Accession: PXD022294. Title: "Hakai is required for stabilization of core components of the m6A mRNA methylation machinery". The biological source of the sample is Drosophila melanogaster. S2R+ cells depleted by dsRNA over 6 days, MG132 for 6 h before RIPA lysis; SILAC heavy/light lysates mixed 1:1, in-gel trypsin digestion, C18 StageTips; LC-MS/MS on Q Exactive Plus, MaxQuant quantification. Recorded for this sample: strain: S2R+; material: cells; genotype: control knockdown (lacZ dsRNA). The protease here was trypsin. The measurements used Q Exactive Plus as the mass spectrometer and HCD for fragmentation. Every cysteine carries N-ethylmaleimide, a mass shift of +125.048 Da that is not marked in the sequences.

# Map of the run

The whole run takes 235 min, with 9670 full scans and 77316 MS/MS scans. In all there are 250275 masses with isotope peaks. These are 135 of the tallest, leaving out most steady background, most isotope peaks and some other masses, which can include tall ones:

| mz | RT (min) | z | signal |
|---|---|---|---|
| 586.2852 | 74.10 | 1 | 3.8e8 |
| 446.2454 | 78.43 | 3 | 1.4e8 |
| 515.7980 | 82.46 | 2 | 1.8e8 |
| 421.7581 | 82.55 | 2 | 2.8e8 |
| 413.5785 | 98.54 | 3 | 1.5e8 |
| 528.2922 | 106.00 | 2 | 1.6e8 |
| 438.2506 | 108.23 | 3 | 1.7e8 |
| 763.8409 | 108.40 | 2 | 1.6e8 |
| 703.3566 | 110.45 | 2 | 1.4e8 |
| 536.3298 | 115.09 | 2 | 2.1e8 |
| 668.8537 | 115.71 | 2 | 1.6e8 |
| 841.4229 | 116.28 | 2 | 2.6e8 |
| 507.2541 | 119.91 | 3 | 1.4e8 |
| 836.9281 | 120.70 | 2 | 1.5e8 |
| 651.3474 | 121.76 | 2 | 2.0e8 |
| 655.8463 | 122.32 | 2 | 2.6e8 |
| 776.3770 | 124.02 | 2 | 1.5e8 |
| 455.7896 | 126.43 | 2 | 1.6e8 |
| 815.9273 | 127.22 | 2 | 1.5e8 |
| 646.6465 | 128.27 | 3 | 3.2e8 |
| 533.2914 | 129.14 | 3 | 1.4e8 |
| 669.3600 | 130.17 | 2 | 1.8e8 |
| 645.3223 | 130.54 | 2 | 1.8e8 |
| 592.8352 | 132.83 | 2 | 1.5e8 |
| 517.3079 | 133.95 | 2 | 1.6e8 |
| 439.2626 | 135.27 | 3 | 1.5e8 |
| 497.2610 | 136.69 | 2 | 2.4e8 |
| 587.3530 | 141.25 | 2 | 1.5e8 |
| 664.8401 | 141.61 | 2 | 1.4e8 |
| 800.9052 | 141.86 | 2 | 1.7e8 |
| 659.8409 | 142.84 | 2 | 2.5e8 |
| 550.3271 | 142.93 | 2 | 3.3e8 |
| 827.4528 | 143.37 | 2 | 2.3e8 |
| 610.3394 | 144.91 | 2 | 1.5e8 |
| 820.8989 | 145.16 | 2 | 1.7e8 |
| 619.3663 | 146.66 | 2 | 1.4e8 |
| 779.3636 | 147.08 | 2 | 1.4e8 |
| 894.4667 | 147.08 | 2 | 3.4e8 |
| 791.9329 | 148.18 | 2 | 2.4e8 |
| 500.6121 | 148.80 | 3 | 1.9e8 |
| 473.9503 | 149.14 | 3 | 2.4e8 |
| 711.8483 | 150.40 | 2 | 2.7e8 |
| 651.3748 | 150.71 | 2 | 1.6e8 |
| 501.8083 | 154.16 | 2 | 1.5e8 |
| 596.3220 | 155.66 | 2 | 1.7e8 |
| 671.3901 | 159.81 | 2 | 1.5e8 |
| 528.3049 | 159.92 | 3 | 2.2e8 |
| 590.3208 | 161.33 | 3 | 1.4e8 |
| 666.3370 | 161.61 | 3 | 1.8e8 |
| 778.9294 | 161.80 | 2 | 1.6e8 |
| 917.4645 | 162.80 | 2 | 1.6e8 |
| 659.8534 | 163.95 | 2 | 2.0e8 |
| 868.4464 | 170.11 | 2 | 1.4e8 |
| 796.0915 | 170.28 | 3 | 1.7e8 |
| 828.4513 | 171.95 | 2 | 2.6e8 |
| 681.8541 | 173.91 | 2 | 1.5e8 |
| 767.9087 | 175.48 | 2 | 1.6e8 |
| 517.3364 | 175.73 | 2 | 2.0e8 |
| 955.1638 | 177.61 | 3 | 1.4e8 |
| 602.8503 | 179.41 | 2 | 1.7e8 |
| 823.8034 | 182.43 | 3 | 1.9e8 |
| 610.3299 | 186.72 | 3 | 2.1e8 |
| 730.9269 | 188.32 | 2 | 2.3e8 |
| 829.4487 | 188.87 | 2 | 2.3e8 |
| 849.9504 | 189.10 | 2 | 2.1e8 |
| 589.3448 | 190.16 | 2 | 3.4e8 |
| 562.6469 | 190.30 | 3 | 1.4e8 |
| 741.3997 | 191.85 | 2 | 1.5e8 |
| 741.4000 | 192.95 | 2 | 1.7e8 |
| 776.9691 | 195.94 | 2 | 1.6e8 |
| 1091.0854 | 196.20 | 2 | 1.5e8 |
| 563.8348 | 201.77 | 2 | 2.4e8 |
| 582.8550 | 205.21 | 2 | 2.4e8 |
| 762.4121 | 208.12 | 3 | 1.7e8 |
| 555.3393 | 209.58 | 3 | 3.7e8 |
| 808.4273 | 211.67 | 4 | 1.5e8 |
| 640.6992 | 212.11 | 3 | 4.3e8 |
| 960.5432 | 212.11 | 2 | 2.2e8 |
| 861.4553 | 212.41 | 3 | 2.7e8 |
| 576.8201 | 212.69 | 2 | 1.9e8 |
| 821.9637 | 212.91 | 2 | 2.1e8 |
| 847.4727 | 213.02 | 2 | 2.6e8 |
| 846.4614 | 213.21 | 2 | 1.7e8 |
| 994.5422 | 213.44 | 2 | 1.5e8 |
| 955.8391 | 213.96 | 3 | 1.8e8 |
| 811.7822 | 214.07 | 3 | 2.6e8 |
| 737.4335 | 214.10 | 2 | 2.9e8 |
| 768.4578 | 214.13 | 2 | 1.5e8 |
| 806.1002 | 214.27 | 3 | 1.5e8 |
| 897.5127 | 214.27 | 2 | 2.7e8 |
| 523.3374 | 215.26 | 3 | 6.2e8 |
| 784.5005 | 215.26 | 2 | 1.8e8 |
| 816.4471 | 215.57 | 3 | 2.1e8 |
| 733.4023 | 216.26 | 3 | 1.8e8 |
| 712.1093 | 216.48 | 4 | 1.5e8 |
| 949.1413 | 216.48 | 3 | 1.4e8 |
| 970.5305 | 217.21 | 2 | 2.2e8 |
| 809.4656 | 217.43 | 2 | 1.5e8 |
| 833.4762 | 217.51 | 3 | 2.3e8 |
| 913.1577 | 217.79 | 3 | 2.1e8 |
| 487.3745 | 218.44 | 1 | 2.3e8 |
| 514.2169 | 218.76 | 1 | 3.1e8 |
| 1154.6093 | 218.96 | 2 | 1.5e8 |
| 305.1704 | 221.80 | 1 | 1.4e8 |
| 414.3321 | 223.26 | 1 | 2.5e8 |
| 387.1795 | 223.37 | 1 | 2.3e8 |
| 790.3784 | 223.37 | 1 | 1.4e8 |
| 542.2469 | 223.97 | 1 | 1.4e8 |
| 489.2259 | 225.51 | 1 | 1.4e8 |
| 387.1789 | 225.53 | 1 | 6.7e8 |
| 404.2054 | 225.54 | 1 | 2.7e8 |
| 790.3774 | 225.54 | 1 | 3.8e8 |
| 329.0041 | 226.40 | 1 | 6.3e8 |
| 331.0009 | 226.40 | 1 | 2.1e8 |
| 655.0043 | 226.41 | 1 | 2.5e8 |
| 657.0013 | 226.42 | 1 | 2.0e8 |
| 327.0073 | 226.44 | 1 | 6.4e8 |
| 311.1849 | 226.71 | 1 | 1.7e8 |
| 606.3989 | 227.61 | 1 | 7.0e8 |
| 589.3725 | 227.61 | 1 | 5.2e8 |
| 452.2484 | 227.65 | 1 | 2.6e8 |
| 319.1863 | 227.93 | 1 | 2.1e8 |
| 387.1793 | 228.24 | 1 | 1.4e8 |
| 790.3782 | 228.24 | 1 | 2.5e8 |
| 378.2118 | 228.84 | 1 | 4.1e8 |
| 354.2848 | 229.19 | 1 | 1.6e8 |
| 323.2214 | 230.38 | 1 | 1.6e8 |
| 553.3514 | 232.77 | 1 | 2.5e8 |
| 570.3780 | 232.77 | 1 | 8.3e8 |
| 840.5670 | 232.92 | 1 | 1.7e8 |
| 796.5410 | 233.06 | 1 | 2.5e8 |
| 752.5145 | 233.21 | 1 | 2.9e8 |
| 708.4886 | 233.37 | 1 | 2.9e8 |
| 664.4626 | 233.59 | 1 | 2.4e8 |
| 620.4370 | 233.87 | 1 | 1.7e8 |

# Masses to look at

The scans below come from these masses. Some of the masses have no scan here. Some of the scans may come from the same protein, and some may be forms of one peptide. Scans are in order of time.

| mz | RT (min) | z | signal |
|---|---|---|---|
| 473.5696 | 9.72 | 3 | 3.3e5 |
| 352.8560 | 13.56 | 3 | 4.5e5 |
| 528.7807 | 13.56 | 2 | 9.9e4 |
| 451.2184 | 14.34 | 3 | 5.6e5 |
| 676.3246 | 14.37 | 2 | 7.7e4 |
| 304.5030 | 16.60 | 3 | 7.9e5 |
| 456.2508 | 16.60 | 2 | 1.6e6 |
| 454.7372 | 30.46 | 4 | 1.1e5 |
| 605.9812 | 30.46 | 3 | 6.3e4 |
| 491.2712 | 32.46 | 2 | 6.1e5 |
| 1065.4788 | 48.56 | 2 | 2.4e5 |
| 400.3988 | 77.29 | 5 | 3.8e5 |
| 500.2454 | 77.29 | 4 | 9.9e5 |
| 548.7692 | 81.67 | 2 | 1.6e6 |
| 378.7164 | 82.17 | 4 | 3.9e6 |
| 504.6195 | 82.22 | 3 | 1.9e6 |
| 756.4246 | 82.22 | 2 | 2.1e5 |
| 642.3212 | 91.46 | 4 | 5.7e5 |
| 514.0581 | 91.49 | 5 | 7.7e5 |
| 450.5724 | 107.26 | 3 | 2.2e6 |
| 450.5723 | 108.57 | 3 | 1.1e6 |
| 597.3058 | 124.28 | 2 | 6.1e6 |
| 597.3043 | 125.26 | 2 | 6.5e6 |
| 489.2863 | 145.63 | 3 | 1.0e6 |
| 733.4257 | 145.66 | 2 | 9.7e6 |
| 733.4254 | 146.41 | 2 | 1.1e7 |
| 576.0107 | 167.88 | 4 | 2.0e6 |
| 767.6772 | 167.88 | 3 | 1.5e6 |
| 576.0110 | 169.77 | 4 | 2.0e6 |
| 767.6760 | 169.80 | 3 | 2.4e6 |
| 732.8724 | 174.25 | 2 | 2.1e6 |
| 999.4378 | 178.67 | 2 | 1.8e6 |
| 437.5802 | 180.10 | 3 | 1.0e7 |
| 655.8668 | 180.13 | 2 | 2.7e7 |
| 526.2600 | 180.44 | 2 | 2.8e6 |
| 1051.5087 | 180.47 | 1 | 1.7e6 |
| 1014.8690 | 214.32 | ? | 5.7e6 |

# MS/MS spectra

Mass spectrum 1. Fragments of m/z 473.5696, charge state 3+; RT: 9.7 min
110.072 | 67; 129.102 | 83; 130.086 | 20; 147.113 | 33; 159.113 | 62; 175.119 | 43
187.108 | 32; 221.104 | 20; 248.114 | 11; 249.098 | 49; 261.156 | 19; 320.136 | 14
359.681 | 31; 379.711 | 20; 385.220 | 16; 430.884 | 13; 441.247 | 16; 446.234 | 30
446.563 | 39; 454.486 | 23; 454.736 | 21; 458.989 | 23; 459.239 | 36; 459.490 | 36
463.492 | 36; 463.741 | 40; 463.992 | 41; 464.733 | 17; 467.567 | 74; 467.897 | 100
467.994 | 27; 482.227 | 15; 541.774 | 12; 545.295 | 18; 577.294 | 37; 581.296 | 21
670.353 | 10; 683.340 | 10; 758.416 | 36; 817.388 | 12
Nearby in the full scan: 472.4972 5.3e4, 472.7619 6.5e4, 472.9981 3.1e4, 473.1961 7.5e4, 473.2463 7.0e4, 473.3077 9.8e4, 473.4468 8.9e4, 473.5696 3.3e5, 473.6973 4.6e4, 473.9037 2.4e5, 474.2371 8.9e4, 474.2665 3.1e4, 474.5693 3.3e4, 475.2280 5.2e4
Peak identities: 147.11 = y1 | 482.23 = y4 | 581.30 = y5 | 359.68 = y6 2+ | 541.77 = y9 2+ | 577.29 = y10 2+ | 430.88 = y11 3+ | 129.10 = y1-H2O | 130.09 = y1-NH3 | 545.30 = y10-CH4SO 2+ | 248.11 = b2-H2O | 249.10 = b2-NH3 | 320.14 = b3-NH3 | 683.34 = b6-H2O | 467.57 = parent-H2O 3+ | 467.90 = parent-NH3 3+ | 110.07 = imm. H
Rank 1: QHAVQHHVSM[+15.9949]TK [0.99]
Source protein: Relative of woc, isoform C (row, A0A0B4KER0)

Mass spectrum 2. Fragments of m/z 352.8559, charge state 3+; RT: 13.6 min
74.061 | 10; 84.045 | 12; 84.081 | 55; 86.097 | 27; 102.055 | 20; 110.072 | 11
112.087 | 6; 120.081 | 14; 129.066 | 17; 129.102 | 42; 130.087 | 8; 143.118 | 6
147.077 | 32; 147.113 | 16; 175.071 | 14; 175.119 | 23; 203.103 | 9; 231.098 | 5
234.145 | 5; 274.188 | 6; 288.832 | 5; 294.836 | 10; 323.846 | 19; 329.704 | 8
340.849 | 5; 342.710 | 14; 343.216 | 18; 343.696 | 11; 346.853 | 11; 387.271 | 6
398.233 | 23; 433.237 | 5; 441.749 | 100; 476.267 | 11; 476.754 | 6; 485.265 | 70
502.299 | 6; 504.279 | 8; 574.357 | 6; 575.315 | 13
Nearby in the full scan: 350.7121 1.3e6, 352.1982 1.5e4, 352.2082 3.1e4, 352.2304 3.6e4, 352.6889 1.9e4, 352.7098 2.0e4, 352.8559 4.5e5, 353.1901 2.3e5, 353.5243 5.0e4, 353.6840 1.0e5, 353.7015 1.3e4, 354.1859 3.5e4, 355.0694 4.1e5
Peak identities: 175.12 = y1 | 274.19 = y2 | 387.27 = y3 | 502.30 = y4 | 329.70 = y5 2+ | 398.23 = y6 2+ | 441.75 = y7 2+ | 294.84 = y7 3+ | 485.27 = y8 2+ | 323.85 = y8 3+ | 175.07 = b2 | 433.24 = y7-NH3 2+ | 476.75 = y8-NH3 2+ | 147.08 = a2 | 346.85 = parent-H2O 3+ | 86.10 = imm. L/I | 110.07 = imm. H | 112.09 = imm. R-NH3
Rank 1: SSSHRDLVR [0.99]
Source protein: Relative of woc, isoform C (row, A0A0B4KER0)

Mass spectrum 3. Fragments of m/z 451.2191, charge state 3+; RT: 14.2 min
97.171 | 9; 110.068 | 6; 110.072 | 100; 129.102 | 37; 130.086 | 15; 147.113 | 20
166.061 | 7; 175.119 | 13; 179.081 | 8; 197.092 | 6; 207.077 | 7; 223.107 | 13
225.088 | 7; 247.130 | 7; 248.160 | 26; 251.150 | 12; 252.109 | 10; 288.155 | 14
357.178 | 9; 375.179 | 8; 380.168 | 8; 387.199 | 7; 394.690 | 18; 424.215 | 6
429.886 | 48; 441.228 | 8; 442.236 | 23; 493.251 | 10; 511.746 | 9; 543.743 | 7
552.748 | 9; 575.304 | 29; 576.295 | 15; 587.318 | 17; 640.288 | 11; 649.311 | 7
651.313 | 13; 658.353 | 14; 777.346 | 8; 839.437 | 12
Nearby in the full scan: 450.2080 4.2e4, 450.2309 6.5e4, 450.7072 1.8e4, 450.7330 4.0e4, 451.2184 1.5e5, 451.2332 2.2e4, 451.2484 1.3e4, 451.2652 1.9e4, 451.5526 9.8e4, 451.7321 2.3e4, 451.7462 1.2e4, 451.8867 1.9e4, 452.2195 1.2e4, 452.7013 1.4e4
Peak identities: 147.11 = y1 | 248.16 = y2 | 575.30 = y5 | 288.16 = y5 2+ | 252.11 = b2 | 380.17 = b3 | 493.25 = b4 | 247.13 = b4 2+ | 640.29 = b5 | 777.35 = b6 | 552.75 = b9 2+ | 129.10 = y1-H2O | 130.09 = y1-NH3 | 543.74 = b9-H2O 2+ | 429.89 = parent-CH4SO 3+ | 110.07 = imm. H
Rank 1: HNQIM[+15.9949]HPTETK [0.99]
Source protein: Relative of woc, isoform C (row, A0A0B4KER0)

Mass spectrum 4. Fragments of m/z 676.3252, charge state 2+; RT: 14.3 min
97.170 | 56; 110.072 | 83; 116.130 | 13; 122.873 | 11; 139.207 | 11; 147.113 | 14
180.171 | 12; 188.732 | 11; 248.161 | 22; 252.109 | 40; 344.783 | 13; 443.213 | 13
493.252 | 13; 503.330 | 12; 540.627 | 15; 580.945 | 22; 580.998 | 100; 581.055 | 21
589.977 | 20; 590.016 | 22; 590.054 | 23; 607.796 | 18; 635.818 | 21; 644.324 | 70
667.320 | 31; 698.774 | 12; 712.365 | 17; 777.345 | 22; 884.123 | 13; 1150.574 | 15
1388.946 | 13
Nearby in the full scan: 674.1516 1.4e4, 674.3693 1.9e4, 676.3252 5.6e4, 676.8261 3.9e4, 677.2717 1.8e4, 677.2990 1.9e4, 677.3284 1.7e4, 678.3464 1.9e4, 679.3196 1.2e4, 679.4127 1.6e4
Same neutral mass as scan 3, at another charge and at about the same time. Shared peaks include scan 3's b2, b4, b6, y1 and y2.
Peak identities: 147.11 = y1 | 248.16 = y2 | 712.37 = y6 | 607.80 = y10 2+ | 252.11 = b2 | 493.25 = b4 | 777.35 = b6 | 644.32 = parent-CH4SO 2+ | 667.32 = parent-H2O 2+ | 110.07 = imm. H
Rank 1: HNQIM[+15.9949]HPTETK [0.99]
Source protein: Relative of woc, isoform C (row, A0A0B4KER0)

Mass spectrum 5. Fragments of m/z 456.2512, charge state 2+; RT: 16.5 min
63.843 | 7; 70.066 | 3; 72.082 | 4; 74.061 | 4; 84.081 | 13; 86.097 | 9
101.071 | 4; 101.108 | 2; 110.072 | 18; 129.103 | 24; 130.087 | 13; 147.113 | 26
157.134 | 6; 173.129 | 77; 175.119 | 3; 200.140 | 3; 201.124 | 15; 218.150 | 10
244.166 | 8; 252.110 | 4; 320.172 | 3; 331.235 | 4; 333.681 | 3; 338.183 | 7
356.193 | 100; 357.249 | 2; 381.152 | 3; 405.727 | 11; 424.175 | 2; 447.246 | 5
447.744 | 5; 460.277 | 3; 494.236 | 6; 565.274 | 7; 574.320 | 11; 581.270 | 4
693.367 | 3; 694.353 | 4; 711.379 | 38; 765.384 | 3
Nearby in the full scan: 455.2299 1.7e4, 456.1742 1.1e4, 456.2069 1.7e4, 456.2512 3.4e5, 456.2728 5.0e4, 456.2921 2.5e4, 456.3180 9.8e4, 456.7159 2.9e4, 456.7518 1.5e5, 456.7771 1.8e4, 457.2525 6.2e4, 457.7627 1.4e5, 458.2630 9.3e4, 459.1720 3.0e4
Peak identities: 147.11 = y1 | 218.15 = y2 | 331.24 = y3 | 460.28 = y4 | 574.32 = y5 | 711.38 = y6 | 356.19 = y6 2+ | 405.73 = y7 2+ | 201.12 = b2 | 338.18 = b3 | 581.27 = b5 | 694.35 = b6 | 765.38 = b7 | 129.10 = y1-H2O | 130.09 = y1-NH3 | 200.14 = y2-H2O | 693.37 = y6-H2O | 320.17 = b3-H2O | 74.06 = a1 | 173.13 = a2 | 447.25 = parent-H2O 2+ | 252.11 = int(HN) | 381.15 = int(HNE) | 494.24 = int(HNEL) | 72.08 = imm. V | 84.08 = imm. K-NH3 | 86.10 = imm. L/I | 101.11 = imm. K | 110.07 = imm. H
Rank 1: TVHNELAK [0.99]
Source protein: Relative of woc, isoform C (row, A0A0B4KER0)

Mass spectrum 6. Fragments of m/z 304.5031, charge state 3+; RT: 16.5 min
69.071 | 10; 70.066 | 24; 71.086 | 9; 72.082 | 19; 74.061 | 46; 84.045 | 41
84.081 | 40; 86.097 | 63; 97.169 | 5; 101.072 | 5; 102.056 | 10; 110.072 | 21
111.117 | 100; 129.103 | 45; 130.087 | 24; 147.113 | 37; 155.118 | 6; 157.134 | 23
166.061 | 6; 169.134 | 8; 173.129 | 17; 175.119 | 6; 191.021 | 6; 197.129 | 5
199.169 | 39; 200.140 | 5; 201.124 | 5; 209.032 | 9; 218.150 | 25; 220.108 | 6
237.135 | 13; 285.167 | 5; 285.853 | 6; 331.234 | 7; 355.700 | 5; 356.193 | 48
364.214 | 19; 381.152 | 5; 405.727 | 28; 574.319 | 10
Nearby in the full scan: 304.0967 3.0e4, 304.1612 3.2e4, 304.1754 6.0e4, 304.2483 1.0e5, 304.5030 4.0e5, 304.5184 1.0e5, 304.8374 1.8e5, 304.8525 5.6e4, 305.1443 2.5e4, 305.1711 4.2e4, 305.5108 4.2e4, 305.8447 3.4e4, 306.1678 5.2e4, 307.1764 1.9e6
Same neutral mass as scan 5, in a different charge state and at about the same time. The peaks in common include scan 5's b2, y1, y2, y3, y5, y6 2+ and y7 2+.
Peak identities: 147.11 = y1 | 74.06 = y1 2+ | 218.15 = y2 | 331.23 = y3 | 574.32 = y5 | 356.19 = y6 2+ | 405.73 = y7 2+ | 201.12 = b2 | 129.10 = y1-H2O | 130.09 = y1-NH3 | 200.14 = y2-H2O | 173.13 = a2 | 237.14 = int(VH) | 381.15 = int(HNE) | 72.08 = imm. V | 84.05 = imm. E-H2O | 84.08 = imm. K-NH3 | 86.10 = imm. L/I | 102.06 = imm. E | 110.07 = imm. H
Rank 1: TVHNELAK [0.99]
Source protein: Relative of woc, isoform C (row, A0A0B4KER0)

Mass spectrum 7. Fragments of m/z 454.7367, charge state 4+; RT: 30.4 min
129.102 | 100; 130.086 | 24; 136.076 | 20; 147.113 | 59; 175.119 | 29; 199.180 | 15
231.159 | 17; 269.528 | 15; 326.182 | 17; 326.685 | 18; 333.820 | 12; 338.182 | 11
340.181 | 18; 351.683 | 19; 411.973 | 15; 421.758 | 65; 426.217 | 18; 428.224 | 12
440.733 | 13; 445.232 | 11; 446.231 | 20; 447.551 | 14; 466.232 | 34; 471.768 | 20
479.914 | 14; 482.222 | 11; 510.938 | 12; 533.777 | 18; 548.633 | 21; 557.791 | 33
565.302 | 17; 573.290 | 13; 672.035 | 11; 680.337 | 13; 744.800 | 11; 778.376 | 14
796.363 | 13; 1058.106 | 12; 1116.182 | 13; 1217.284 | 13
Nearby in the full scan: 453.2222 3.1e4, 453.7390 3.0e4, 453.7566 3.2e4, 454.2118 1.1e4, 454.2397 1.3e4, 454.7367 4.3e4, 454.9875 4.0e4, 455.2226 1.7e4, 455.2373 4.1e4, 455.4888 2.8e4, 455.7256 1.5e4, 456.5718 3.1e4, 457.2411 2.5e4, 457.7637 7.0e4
Peak identities: 147.11 = y1 | 466.23 = y4 | 565.30 = y5 | 351.68 = y6 2+ | 533.78 = y9 2+ | 510.94 = y13 3+ | 548.63 = y14 3+ | 340.18 = b6 2+ | 557.79 = b10 2+ | 479.91 = b13 3+ | 129.10 = y1-H2O | 130.09 = y1-NH3
Rank 1: GDLKQHAVQHHVSMTK [0.95]
Source protein: Relative of woc, isoform C (row, A0A0B4KER0)

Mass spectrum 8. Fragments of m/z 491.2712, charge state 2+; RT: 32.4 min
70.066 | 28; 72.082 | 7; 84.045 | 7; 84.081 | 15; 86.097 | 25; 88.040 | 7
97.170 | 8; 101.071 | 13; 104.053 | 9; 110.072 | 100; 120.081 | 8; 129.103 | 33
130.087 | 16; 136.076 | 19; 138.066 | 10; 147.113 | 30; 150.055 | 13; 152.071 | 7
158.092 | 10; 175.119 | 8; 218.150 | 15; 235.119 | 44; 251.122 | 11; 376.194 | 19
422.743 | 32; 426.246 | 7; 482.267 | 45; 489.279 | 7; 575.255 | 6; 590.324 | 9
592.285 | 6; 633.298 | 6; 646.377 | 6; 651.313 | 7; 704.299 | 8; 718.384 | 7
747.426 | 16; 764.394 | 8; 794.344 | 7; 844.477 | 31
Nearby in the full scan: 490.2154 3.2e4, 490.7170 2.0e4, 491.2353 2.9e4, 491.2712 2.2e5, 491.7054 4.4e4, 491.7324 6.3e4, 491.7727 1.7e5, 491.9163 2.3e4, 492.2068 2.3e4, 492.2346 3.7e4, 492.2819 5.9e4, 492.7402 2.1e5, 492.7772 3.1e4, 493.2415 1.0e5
Peak identities: 147.11 = y1 | 218.15 = y2 | 646.38 = y6 | 747.43 = y7 | 844.48 = y8 | 422.74 = y8 2+ | 235.12 = b2 | 651.31 = b6 | 764.39 = b7 | 129.10 = y1-H2O | 130.09 = y1-NH3 | 633.30 = b6-H2O | 482.27 = parent-H2O 2+ | 70.07 = imm. P | 72.08 = imm. V | 84.05 = imm. E-H2O | 84.08 = imm. K-NH3 | 86.10 = imm. L/I | 110.07 = imm. H
Rank 1: HPTESVLAK [0.99]
Source protein: Relative of woc, isoform C (row, A0A0B4KER0)

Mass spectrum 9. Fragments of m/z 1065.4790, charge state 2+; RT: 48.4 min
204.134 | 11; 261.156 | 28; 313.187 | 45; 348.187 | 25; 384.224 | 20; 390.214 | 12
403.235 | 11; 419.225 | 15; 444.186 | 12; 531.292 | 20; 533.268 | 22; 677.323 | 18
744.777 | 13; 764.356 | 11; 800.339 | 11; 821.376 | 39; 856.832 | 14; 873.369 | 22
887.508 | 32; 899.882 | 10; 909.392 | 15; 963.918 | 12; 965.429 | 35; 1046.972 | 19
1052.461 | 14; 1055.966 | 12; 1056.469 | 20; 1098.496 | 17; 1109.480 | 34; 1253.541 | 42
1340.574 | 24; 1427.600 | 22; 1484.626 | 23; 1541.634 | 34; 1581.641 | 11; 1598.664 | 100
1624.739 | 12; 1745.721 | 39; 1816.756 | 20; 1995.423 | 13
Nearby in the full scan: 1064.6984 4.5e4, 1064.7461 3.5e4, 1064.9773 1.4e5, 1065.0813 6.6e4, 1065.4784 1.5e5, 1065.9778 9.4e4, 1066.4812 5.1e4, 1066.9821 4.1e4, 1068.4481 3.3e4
Peak identities: nothing assigned
Rank 1: no peptide assigned

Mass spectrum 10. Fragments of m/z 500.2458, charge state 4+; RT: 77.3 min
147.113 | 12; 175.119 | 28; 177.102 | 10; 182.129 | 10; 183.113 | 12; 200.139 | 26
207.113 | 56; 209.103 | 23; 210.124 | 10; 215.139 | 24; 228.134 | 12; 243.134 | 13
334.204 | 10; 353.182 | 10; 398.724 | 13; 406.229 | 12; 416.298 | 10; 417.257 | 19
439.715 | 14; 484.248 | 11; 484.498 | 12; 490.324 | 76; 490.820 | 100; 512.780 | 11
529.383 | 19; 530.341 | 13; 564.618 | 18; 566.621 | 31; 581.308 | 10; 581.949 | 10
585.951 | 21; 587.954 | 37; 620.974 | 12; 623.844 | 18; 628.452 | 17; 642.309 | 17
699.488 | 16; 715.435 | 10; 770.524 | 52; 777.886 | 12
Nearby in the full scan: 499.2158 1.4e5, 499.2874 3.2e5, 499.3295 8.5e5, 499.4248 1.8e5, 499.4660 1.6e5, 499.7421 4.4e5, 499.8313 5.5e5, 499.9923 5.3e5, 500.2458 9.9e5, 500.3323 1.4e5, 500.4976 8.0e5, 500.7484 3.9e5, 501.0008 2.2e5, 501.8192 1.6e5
Peak identities: 175.12 = y1 | 417.26 = y3 | 530.34 = y4 | 334.20 = y5 2+ | 398.72 = y6 2+ | 512.78 = y8 2+ | 581.31 = y9 2+ | 585.95 = y13 3+ | 439.72 = y13 4+ | 243.13 = b2 | 215.14 = a2 | 484.25 = parent-CH4SO 4+ | 484.50 = parent-CH4SO 4+ M+1
Rank 1: IEHYFM[+15.9949]HLDEHINKR [0.99]
Source protein: Relative of woc, isoform C (row, A0A0B4KER0)

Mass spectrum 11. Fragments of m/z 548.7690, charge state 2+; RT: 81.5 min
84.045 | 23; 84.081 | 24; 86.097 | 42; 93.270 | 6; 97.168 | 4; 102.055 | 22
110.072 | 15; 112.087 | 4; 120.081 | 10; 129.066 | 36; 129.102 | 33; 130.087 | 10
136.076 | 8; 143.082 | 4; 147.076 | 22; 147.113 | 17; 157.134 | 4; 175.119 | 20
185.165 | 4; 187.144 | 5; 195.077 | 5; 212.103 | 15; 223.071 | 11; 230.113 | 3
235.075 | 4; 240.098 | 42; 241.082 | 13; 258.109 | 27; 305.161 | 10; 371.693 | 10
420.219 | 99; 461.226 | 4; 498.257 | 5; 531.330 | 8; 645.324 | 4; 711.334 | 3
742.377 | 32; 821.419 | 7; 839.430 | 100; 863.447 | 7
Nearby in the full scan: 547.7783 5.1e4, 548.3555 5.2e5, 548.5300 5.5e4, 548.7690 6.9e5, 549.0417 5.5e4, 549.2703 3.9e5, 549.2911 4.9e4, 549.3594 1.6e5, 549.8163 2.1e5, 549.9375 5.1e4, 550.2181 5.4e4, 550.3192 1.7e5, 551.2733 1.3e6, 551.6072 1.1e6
Peak identities: 147.11 = y1 | 498.26 = y4 | 645.32 = y5 | 742.38 = y6 | 371.69 = y6 2+ | 839.43 = y7 | 420.22 = y7 2+ | 258.11 = b2 | 129.10 = y1-H2O | 130.09 = y1-NH3 | 821.42 = y7-H2O | 240.10 = b2-H2O | 241.08 = b2-NH3 | 102.06 = a1 | 230.11 = a2 | 84.05 = imm. E-H2O | 84.08 = imm. K-NH3 | 120.08 = imm. F | 136.08 = imm. Y
Rank 1: EQPPFSTYK [0.95]
Source protein: Relative of woc, isoform C (row, A0A0B4KER0)

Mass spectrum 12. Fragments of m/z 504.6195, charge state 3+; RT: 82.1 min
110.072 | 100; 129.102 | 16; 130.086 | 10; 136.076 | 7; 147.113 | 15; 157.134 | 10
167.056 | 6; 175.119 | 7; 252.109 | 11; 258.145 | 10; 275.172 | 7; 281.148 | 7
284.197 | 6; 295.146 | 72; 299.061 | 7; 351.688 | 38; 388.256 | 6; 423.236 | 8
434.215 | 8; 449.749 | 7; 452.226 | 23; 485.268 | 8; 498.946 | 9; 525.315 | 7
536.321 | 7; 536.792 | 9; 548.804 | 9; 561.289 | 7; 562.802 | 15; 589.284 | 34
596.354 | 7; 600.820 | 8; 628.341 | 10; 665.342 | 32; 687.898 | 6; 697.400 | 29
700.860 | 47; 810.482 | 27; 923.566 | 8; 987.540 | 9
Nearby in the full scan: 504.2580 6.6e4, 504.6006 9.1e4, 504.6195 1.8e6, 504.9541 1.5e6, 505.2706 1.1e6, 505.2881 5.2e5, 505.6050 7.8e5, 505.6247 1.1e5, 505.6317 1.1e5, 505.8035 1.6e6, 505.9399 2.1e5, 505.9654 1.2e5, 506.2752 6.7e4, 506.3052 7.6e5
Peak identities: 147.11 = y1 | 275.17 = y2 | 388.26 = y3 | 525.32 = y4 | 596.35 = y5 | 697.40 = y6 | 810.48 = y7 | 923.57 = y8 | 687.90 = y12 2+ | 252.11 = b2 | 452.23 = b4 | 589.28 = b5 | 295.15 = b5 2+ | 351.69 = b6 2+ | 987.54 = b9 | 562.80 = b10 2+ | 129.10 = y1-H2O | 130.09 = y1-NH3 | 258.15 = y2-NH3 | 434.22 = b4-H2O | 449.75 = b8-H2O 2+ | 485.27 = b9-H2O 2+ | 561.29 = a5 | 498.95 = parent-NH3 3+ | 423.24 = int(LTAH) | 110.07 = imm. H
Rank 1: HNSLHLLTAHLQK [0.99]
Source protein: Relative of woc, isoform C (row, A0A0B4KER0)

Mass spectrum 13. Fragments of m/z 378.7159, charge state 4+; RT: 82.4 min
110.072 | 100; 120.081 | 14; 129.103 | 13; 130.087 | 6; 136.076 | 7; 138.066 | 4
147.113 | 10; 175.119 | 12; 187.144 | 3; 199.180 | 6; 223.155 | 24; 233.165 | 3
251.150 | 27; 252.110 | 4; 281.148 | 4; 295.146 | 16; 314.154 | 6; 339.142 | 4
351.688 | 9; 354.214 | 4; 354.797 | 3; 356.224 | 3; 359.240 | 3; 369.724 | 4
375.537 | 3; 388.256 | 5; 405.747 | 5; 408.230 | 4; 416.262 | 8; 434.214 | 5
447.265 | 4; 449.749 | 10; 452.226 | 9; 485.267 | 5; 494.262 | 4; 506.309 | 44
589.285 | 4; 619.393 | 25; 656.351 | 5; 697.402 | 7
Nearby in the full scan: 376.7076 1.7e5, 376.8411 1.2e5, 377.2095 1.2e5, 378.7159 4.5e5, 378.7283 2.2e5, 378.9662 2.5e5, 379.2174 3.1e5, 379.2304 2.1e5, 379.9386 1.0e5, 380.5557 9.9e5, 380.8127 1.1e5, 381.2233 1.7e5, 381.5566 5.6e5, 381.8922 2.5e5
The same neutral mass as scan 12, in a different charge state and at about the same time. The peaks in common include that scan's b2, b4, b5, b5 2+, b6 2+, y1, y3 and y6.
Peak identities: 147.11 = y1 | 388.26 = y3 | 697.40 = y6 | 405.75 = y7 2+ | 354.21 = y9 3+ | 252.11 = b2 | 339.14 = b3 | 452.23 = b4 | 589.29 = b5 | 295.15 = b5 2+ | 351.69 = b6 2+ | 408.23 = b7 2+ | 375.54 = b10 3+ | 129.10 = y1-H2O | 130.09 = y1-NH3 | 434.21 = b4-H2O | 449.75 = b8-H2O 2+ | 485.27 = b9-H2O 2+ | 223.16 = int(LH-CO) | 251.15 = int(LH) | 110.07 = imm. H
Rank 1: HNSLHLLTAHLQK [0.99]
Source protein: Relative of woc, isoform C (row, A0A0B4KER0)

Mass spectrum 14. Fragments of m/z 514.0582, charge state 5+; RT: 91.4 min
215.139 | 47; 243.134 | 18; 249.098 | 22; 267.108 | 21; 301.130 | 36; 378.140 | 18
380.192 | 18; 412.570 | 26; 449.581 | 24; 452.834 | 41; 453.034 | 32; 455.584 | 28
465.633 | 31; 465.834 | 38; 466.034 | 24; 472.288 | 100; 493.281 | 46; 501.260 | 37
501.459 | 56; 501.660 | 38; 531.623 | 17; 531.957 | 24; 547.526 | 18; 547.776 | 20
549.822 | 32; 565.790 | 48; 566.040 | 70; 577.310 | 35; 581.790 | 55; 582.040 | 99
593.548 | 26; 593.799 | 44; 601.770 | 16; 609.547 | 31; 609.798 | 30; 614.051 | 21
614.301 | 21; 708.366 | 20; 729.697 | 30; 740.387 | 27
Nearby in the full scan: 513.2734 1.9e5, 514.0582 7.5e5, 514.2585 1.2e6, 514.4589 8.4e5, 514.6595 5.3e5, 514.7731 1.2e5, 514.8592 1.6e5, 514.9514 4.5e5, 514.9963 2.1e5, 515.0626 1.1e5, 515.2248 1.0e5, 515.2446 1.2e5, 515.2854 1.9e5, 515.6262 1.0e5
Peak identities: 472.29 = y4 | 493.28 = y8 2+ | 549.82 = y9 2+ | 412.57 = y10 3+ | 455.58 = y11 3+ | 740.39 = y12 2+ | 531.62 = y13 3+ | 577.31 = y14 3+ | 729.70 = y17 3+ | 465.63 = y18 5+ | 243.13 = b2 | 380.19 = b3 | 601.77 = b9 2+ | 215.14 = a2 | 501.26 = parent-CH4SO 5+ | 465.83 = y18 5+ M+1 | 466.03 = y18 5+ M+2 | 501.46 = parent-CH4SO 5+ M+1 | 501.66 = parent-CH4SO 5+ M+2 | 531.96 = y13 3+ M+1
Rank 1: IEHYFM[+15.9949]HLDEHINKRDPSLR [0.99]
Source protein: Relative of woc, isoform C (row, A0A0B4KER0)

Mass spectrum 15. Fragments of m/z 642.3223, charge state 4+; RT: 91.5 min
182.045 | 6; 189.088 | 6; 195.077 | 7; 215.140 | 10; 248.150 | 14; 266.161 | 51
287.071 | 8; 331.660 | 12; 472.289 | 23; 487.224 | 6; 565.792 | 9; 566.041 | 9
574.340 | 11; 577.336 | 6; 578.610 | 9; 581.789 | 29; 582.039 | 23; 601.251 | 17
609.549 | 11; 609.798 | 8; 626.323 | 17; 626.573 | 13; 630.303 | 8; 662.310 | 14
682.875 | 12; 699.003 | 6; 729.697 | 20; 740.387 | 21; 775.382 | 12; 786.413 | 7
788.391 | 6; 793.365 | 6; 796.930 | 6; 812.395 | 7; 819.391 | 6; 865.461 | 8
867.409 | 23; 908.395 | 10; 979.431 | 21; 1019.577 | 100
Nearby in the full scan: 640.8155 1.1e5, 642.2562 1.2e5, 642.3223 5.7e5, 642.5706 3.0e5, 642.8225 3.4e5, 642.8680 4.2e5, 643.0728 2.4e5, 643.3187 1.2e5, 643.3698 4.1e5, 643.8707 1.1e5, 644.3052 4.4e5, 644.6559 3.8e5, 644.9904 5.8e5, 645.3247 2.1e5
The same neutral mass as scan 14, in a different charge state and at about the same time. The peaks in common include scan 14's y4, y12 2+ and y17 3+.
Peak identities: 472.29 = y4 | 682.88 = y11 2+ | 740.39 = y12 2+ | 796.93 = y13 2+ | 865.46 = y14 2+ | 626.32 = y15 3+ | 729.70 = y17 3+ | 775.38 = y18 3+ | 581.79 = y18 4+ | 699.00 = b16 3+ | 215.14 = a2 | 582.04 = y18 4+ M+1
Rank 1: IEHYFM[+15.9949]HLDEHINKRDPSLR [0.90]
Source protein: Relative of woc, isoform C (row, A0A0B4KER0)

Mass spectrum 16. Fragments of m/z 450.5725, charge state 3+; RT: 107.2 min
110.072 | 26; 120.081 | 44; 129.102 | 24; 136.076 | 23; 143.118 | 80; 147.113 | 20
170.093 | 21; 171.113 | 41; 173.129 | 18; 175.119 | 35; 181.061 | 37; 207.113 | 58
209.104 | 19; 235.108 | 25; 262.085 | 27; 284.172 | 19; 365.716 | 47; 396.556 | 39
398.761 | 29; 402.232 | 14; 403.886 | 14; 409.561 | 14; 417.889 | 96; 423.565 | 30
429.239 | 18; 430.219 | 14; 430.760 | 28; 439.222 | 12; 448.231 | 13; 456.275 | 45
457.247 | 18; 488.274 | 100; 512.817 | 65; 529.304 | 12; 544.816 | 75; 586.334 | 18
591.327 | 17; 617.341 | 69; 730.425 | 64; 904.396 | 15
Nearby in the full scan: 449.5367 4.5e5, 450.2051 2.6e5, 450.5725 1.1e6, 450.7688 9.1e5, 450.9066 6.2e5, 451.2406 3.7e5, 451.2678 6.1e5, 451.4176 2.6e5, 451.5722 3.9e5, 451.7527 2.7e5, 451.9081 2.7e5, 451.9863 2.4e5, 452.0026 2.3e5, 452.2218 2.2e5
Peak identities: 175.12 = y1 | 430.76 = y7 2+ | 488.27 = y8 2+ | 544.82 = y9 2+ | 262.09 = b2 | 398.76 = y7-CH4SO 2+ | 456.28 = y8-CH4SO 2+ | 512.82 = y9-CH4SO 2+ | 429.24 = parent-CH4SO 3+
Rank 1: NM[+15.9949]LDM[+15.9949]LGLVRR [0.90]
Source protein: Relative of woc, isoform C (row, A0A0B4KER0)

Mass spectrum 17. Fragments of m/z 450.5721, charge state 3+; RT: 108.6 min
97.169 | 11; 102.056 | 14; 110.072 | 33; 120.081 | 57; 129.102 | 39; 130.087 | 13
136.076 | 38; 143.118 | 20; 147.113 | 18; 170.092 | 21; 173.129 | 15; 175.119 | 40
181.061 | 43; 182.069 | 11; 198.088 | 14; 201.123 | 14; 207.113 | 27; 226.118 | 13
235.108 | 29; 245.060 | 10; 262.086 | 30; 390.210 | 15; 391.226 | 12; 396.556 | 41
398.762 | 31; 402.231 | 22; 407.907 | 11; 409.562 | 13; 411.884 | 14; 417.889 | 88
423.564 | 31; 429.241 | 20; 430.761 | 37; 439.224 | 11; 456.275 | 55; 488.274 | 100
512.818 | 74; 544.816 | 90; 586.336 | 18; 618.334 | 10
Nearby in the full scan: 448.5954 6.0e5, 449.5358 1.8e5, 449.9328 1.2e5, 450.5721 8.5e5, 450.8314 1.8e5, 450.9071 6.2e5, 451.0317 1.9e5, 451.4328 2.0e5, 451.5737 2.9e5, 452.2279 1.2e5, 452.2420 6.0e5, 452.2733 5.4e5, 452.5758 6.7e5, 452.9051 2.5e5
Same precursor as scan 16. Shared peaks include scan 16's b2, y1, y7 2+, y8 2+ and y9 2+.
Peak identities: 175.12 = y1 | 430.76 = y7 2+ | 488.27 = y8 2+ | 544.82 = y9 2+ | 618.33 = y10 2+ | 262.09 = b2 | 398.76 = y7-CH4SO 2+ | 456.28 = y8-CH4SO 2+ | 512.82 = y9-CH4SO 2+ | 586.34 = y10-CH4SO 2+ | 198.09 = b2-CH4SO | 245.06 = b2-NH3 | 429.24 = parent-CH4SO 3+
Rank 1: NM[+15.9949]LDM[+15.9949]LGLVRR [0.99]
Source protein: Relative of woc, isoform C (row, A0A0B4KER0)

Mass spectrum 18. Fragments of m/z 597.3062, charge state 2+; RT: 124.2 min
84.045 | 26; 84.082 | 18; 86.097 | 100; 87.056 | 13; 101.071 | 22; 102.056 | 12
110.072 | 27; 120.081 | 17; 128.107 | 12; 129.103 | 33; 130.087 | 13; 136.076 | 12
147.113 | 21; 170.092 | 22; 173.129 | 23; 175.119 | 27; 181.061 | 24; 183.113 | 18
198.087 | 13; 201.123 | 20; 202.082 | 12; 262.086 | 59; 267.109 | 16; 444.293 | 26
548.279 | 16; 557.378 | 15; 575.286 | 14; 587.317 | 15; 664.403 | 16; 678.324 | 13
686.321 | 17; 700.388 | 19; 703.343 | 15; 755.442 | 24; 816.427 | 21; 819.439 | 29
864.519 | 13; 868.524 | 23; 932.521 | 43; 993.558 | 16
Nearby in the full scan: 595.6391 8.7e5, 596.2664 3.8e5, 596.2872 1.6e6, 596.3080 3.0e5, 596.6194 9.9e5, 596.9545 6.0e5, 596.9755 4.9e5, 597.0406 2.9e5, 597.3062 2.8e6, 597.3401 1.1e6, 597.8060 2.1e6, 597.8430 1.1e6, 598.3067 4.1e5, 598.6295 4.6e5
Peak identities: 175.12 = y1 | 444.29 = y4 | 557.38 = y5 | 819.44 = y7 | 932.52 = y8 | 262.09 = b2 | 755.44 = y7-CH4SO | 868.52 = y8-CH4SO | 198.09 = b2-CH4SO | 686.32 = b6-CH4SO | 87.06 = a1 | 86.10 = imm. L/I
Rank 1: NM[+15.9949]LDM[+15.9949]LGLVR [0.99]
Source protein: Relative of woc, isoform C (row, A0A0B4KER0)

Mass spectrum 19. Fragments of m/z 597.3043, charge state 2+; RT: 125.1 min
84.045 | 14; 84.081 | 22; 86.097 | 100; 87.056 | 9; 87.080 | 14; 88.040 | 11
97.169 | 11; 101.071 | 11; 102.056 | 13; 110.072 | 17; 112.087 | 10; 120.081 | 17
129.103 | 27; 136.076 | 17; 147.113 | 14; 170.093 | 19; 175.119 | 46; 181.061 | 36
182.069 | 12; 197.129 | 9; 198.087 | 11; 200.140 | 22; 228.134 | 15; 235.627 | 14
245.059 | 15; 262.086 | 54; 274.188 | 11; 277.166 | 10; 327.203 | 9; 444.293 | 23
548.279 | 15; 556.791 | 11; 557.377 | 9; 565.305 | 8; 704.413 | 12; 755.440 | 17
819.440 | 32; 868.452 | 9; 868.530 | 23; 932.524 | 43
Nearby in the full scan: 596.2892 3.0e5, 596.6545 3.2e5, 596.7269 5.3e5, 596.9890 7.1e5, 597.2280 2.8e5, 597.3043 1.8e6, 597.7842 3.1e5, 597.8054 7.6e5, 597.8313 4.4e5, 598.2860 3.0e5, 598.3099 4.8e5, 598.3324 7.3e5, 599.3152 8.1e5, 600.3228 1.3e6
Same precursor as scan 18. The peaks in common include that scan's b2, y1, y4, y5, y7 and y8.
Peak identities: 175.12 = y1 | 274.19 = y2 | 444.29 = y4 | 557.38 = y5 | 704.41 = y6 | 819.44 = y7 | 932.52 = y8 | 262.09 = b2 | 755.44 = y7-CH4SO | 868.53 = y8-CH4SO | 198.09 = b2-CH4SO | 245.06 = b2-NH3 | 87.06 = a1 | 565.31 = parent-CH4SO 2+ | 86.10 = imm. L/I | 88.04 = imm. D | 112.09 = imm. R-NH3
Rank 1: NM[+15.9949]LDM[+15.9949]LGLVR [0.99]
Source protein: Relative of woc, isoform C (row, A0A0B4KER0)

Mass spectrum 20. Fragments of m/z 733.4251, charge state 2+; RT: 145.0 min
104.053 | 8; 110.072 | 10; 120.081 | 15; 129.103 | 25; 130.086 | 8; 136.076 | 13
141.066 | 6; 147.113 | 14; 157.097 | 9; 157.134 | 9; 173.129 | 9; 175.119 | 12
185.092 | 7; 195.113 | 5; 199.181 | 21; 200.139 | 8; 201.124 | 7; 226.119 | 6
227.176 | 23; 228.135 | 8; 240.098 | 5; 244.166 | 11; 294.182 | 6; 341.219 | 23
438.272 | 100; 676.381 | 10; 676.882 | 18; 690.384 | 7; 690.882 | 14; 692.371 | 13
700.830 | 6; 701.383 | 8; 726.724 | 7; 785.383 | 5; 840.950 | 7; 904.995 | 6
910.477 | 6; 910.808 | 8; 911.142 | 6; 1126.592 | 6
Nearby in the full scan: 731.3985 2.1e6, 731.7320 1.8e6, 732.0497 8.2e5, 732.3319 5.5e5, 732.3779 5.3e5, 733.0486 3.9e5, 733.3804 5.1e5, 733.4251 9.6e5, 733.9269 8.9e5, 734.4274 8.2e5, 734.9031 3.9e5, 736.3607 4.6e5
Peak identities: 147.11 = y1 | 244.17 = y2 | 341.22 = y3 | 438.27 = y4 | 1126.59 = y10 | 676.88 = y12 2+ | 227.18 = b2 | 129.10 = y1-H2O | 130.09 = y1-NH3 | 785.38 = b7-NH3 | 199.18 = a2 | 195.11 = int(PP) | 200.14 = int(LN-CO) | 228.14 = int(LN) | 104.05 = imm. M
Rank 1: LLLNNSM[+15.9949]LIPPPK [0.99]
Source protein: Relative of woc, isoform C (row, A0A0B4KER0)

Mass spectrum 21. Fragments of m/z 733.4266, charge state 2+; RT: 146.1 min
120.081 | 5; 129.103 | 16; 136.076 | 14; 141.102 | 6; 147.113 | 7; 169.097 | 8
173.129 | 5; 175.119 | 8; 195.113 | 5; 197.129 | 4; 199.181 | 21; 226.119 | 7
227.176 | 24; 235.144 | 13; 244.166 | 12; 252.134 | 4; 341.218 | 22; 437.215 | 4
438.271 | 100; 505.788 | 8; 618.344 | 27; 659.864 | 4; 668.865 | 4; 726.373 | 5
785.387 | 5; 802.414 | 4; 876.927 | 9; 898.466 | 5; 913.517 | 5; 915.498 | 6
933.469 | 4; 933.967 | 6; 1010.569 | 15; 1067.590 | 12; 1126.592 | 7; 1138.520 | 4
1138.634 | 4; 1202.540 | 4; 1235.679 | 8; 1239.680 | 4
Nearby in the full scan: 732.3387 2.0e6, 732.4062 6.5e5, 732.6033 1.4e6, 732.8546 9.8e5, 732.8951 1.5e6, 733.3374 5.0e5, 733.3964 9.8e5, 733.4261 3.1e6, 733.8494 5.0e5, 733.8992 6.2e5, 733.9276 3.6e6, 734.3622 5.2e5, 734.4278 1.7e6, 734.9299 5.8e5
Same precursor as scan 20. Recurring here: that scan's b2, y1, y2, y3, y4 and y10.
Peak identities: 147.11 = y1 | 244.17 = y2 | 341.22 = y3 | 438.27 = y4 | 1126.59 = y10 | 1239.68 = y11 | 227.18 = b2 | 802.41 = b7 | 915.50 = b8 | 129.10 = y1-H2O | 785.39 = b7-NH3 | 898.47 = b8-NH3 | 1010.57 = b9-H2O | 199.18 = a2 | 195.11 = int(PP)
Rank 1: LLLNNSM[+15.9949]LIPPPK [0.99]
Source protein: Relative of woc, isoform C (row, A0A0B4KER0)

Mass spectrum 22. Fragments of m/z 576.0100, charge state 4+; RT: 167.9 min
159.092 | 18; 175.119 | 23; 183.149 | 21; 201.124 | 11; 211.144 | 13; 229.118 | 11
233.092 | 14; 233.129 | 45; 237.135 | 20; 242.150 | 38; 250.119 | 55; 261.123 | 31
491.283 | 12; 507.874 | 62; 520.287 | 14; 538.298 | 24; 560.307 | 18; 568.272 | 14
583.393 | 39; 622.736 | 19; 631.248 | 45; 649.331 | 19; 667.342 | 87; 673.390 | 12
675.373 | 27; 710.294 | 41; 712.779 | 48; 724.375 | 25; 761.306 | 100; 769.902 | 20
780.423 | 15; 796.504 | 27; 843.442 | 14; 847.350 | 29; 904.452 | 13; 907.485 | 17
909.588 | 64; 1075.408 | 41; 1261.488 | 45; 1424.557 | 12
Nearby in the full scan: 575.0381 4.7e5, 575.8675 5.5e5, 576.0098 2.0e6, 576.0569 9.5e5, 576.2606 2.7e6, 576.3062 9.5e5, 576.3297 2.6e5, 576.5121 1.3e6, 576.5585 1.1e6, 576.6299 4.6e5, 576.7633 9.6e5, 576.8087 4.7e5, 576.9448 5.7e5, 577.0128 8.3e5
Peak identities: 175.12 = y1 | 710.29 = y5 | 847.35 = y6 | 1075.41 = y7 | 1261.49 = y8 | 631.25 = y8 2+ | 1424.56 = y9 | 712.78 = y9 2+ | 761.31 = y10 2+ | 507.87 = y10 3+ | 237.14 = b2 | 538.30 = b5 | 667.34 = b6 | 780.42 = b7 | 622.74 = y8-NH3 2+ | 520.29 = b5-H2O | 649.33 = b6-H2O | 183.15 = int(LP-CO) | 211.14 = int(LP) | 233.13 = int(PY-CO) | 261.12 = int(PY) | 159.09 = imm. W
Rank 1: VHSTLELPYWCHSCGYR [0.99]
Source protein: Relative of woc, isoform C (row, A0A0B4KER0)

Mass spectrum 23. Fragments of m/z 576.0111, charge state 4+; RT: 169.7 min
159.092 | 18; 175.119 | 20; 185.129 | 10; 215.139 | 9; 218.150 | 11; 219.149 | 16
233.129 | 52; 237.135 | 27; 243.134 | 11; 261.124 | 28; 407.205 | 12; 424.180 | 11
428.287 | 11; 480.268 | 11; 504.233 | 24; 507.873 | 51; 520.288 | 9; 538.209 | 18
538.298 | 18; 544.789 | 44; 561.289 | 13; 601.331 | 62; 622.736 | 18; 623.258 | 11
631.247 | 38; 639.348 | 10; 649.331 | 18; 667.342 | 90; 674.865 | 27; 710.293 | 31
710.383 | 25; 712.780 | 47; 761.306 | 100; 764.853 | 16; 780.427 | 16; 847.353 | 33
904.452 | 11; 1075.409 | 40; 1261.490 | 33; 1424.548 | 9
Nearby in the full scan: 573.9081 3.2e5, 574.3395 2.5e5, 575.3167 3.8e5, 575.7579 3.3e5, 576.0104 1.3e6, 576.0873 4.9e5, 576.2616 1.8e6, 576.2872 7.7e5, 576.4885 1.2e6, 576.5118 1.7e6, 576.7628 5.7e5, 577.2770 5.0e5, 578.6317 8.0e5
The same precursor as scan 22, but 2 min later. Recurring here: that scan's y6, y7, y8, y8 2+, y9, y9 2+, y10 2+ and y10 3+.
Peak identities: 175.12 = y1 | 623.26 = y4 | 710.29 = y5 | 847.35 = y6 | 424.18 = y6 2+ | 1075.41 = y7 | 538.21 = y7 2+ | 1261.49 = y8 | 631.25 = y8 2+ | 1424.55 = y9 | 712.78 = y9 2+ | 761.31 = y10 2+ | 507.87 = y10 3+ | 237.14 = b2 | 538.30 = b5 | 667.34 = b6 | 780.43 = b7 | 622.74 = y8-NH3 2+ | 407.21 = b4-H2O | 520.29 = b5-H2O | 649.33 = b6-H2O | 639.35 = a6 | 215.14 = int(TL) | 233.13 = int(PY-CO) | 243.13 = int(LE) | 261.12 = int(PY) | 159.09 = imm. W
Rank 1: VHSTLELPYWCHSCGYR [0.99]
Source protein: Relative of woc, isoform C (row, A0A0B4KER0)

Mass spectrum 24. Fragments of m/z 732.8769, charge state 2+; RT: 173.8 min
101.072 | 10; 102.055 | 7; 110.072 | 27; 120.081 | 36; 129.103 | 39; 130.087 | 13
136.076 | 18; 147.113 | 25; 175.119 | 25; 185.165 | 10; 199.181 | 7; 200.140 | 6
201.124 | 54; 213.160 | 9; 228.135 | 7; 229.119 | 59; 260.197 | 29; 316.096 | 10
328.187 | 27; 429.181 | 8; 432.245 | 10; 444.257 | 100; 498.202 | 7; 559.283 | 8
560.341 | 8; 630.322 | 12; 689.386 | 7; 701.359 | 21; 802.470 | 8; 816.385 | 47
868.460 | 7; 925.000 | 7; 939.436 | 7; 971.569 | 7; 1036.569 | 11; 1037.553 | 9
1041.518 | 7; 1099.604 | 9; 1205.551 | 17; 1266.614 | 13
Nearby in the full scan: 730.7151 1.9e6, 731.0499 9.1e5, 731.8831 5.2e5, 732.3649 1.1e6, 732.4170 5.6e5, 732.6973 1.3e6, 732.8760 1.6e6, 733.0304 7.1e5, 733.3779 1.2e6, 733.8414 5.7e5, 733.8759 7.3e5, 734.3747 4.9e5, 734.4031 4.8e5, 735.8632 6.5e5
Peak identities: 147.11 = y1 | 260.20 = y2 | 432.25 = y4 | 560.34 = y5 | 689.39 = y6 | 802.47 = y7 | 1036.57 = y9 | 316.10 = b2 | 429.18 = b3 | 1205.55 = b10 | 129.10 = y1-H2O | 130.09 = y1-NH3 | 498.20 = b4-H2O | 102.06 = imm. E | 120.08 = imm. F
Rank 1: CSLSFLEKGDLK [0.99]
Source protein: Relative of woc, isoform C (row, A0A0B4KER0)

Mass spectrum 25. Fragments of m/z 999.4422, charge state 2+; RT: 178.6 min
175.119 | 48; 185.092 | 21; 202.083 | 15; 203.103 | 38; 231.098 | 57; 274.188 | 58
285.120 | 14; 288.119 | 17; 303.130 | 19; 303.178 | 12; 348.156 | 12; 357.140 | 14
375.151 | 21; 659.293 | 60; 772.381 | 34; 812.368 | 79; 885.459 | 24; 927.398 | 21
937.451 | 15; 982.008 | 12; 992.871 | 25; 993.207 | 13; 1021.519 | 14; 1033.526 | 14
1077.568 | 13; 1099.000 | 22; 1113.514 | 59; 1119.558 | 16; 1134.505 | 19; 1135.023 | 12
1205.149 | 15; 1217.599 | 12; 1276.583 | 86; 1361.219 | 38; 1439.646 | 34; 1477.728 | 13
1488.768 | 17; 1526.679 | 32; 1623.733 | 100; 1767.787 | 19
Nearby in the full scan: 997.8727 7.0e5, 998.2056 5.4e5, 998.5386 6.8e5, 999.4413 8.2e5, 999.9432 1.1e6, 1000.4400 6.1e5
Peak identities: 175.12 = y1 | 303.18 = y2 | 659.29 = y4 | 772.38 = y5 | 885.46 = y6 | 1113.51 = y7 | 1276.58 = y8 | 1439.65 = y9 | 1526.68 = y10 | 1623.73 = y11 | 812.37 = y11 2+ | 1767.79 = y13 | 231.10 = b2 | 288.12 = b3 | 375.15 = b4 | 357.14 = b4-H2O | 203.10 = a2 | 185.09 = int(SP) | 348.16 = int(PSY)
Rank 1: TEGSPSYYCLICQQR [0.99]
Source protein: Relative of woc, isoform C (row, A0A0B4KER0)

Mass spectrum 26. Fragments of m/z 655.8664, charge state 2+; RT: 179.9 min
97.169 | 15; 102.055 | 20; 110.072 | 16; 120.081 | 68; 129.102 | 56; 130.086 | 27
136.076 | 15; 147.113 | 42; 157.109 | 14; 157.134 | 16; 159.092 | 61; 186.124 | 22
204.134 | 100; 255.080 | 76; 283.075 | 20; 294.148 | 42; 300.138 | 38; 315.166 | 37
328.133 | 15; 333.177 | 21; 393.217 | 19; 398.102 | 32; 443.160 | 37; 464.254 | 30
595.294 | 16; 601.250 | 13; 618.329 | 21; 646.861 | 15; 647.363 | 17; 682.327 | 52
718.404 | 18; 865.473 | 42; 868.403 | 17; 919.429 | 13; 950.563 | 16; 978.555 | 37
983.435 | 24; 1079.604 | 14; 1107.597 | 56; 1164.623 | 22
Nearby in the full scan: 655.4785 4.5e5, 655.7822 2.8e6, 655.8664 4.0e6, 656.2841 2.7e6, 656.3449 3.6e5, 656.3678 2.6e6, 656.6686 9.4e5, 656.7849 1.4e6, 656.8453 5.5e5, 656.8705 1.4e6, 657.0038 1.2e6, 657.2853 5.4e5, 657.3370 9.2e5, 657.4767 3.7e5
Peak identities: 147.11 = y1 | 204.13 = y2 | 333.18 = y3 | 647.36 = b5 | 718.40 = b6 | 865.47 = b7 | 978.56 = b8 | 1107.60 = b9 | 1164.62 = b10 | 129.10 = y1-H2O | 130.09 = y1-NH3 | 186.12 = y2-H2O | 315.17 = y3-H2O | 950.56 = a8 | 1079.60 = a9 | 646.86 = parent-H2O 2+ | 102.06 = imm. E | 120.08 = imm. F
Rank 1: RPVFFAFLEGK [0.99]
Source protein: Relative of woc, isoform C (row, A0A0B4KER0)
Another precursor seems to contribute: CVDWSMAVM[+15.9949]K, 2+, precursor 655.78. Ions: 294.15 = y2 | 328.13 = b2 | 393.22 = y3 | 443.16 = b3 | 464.25 = y4 | 595.29 = y5 | 682.33 = y6 | 868.40 = y7 | 983.44 = y8

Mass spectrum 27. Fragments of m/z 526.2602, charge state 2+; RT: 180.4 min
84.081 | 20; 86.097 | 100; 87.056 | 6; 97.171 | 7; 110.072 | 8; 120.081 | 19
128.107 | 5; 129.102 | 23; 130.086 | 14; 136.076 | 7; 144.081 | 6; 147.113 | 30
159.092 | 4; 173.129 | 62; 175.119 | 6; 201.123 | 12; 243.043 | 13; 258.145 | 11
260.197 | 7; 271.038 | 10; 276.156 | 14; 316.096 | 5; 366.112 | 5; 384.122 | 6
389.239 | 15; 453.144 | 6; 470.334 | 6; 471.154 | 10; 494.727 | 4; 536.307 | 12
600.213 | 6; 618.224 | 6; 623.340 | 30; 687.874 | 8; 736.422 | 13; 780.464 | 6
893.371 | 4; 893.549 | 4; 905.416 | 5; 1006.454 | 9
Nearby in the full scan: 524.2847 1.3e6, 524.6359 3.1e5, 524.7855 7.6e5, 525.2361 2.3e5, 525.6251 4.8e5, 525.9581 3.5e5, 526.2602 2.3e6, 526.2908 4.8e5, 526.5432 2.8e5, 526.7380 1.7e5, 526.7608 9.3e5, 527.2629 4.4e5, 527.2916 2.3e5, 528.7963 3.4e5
Relative to scan 24, the neutral mass is about 413.23 Da lighter. Recurring here: that scan's b2 and y1. Moved by the same mass: that scan's y6 to 276.16 (y2 here), y7 to 389.24 (y3 here), y9 to 623.34 (y5 here).
Peak identities: 147.11 = y1 | 276.16 = y2 | 389.24 = y3 | 536.31 = y4 | 623.34 = y5 | 736.42 = y6 | 316.10 = b2 | 905.42 = b7 | 129.10 = y1-H2O | 130.09 = y1-NH3 | 258.15 = y2-H2O | 173.13 = int(SL-CO) | 201.12 = int(SL) | 84.08 = imm. K-NH3 | 86.10 = imm. L/I | 120.08 = imm. F
Rank 1: CSLSFLEK [0.99]
Source protein: Relative of woc, isoform C (row, A0A0B4KER0)

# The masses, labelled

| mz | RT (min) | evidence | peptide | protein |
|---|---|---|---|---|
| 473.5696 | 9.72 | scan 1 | QHAVQHHVSM[+15.9949]TK | row |
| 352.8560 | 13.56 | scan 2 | SSSHRDLVR | row |
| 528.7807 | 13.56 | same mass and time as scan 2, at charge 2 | SSSHRDLVR | row |
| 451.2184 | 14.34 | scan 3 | HNQIM[+15.9949]HPTETK | row |
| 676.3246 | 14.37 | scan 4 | HNQIM[+15.9949]HPTETK | row |
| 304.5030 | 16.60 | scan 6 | TVHNELAK | row |
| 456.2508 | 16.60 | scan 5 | TVHNELAK | row |
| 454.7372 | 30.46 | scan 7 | GDLKQHAVQHHVSMTK | row |
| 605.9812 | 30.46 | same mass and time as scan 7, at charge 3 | GDLKQHAVQHHVSMTK | row |
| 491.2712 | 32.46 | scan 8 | HPTESVLAK | row |
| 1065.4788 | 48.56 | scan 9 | unknown | - |
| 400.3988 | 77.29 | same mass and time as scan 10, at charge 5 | IEHYFM[+15.9949]HLDEHINKR | row |
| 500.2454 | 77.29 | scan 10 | IEHYFM[+15.9949]HLDEHINKR | row |
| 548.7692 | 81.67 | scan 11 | EQPPFSTYK | row |
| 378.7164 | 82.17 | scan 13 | HNSLHLLTAHLQK | row |
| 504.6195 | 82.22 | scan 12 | HNSLHLLTAHLQK | row |
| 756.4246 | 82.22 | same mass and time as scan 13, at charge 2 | HNSLHLLTAHLQK | row |
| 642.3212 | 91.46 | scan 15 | IEHYFM[+15.9949]HLDEHINKRDPSLR | row |
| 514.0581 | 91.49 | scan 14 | IEHYFM[+15.9949]HLDEHINKRDPSLR | row |
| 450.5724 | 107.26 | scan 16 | NM[+15.9949]LDM[+15.9949]LGLVRR | row |
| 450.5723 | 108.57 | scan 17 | NM[+15.9949]LDM[+15.9949]LGLVRR | row |
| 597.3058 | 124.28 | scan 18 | NM[+15.9949]LDM[+15.9949]LGLVR | row |
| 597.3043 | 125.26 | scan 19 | NM[+15.9949]LDM[+15.9949]LGLVR | row |
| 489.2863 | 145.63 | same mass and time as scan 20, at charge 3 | LLLNNSM[+15.9949]LIPPPK | row |
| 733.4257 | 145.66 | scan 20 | LLLNNSM[+15.9949]LIPPPK | row |
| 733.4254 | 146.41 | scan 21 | LLLNNSM[+15.9949]LIPPPK | row |
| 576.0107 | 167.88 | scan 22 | VHSTLELPYWCHSCGYR | row |
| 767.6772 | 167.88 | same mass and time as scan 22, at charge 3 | VHSTLELPYWCHSCGYR | row |
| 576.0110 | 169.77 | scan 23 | VHSTLELPYWCHSCGYR | row |
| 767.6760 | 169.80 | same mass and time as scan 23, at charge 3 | VHSTLELPYWCHSCGYR | row |
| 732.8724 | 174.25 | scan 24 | CSLSFLEKGDLK | row |
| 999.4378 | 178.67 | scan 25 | TEGSPSYYCLICQQR | row |
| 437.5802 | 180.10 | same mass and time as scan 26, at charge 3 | RPVFFAFLEGK | row |
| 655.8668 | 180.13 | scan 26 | RPVFFAFLEGK | row |
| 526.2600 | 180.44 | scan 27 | CSLSFLEK | row |
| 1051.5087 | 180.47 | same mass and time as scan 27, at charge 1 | CSLSFLEK | row |
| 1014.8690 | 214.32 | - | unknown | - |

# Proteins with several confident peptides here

- Scans 1, 2, 3, 4, 5, 6, 7, 8, 10, 11, 12, 13, 14, 15, 16, 17, 18, 19, 20, 21, 22, 23, 24, 25, 26 and 27: 18 peptides of Relative of woc, isoform C (row, A0A0B4KER0). These scans cover residues 732-739, 784-857, 891-910, 914-937, 944-956, 963-982 and 1081-1091 of its 1301 residues.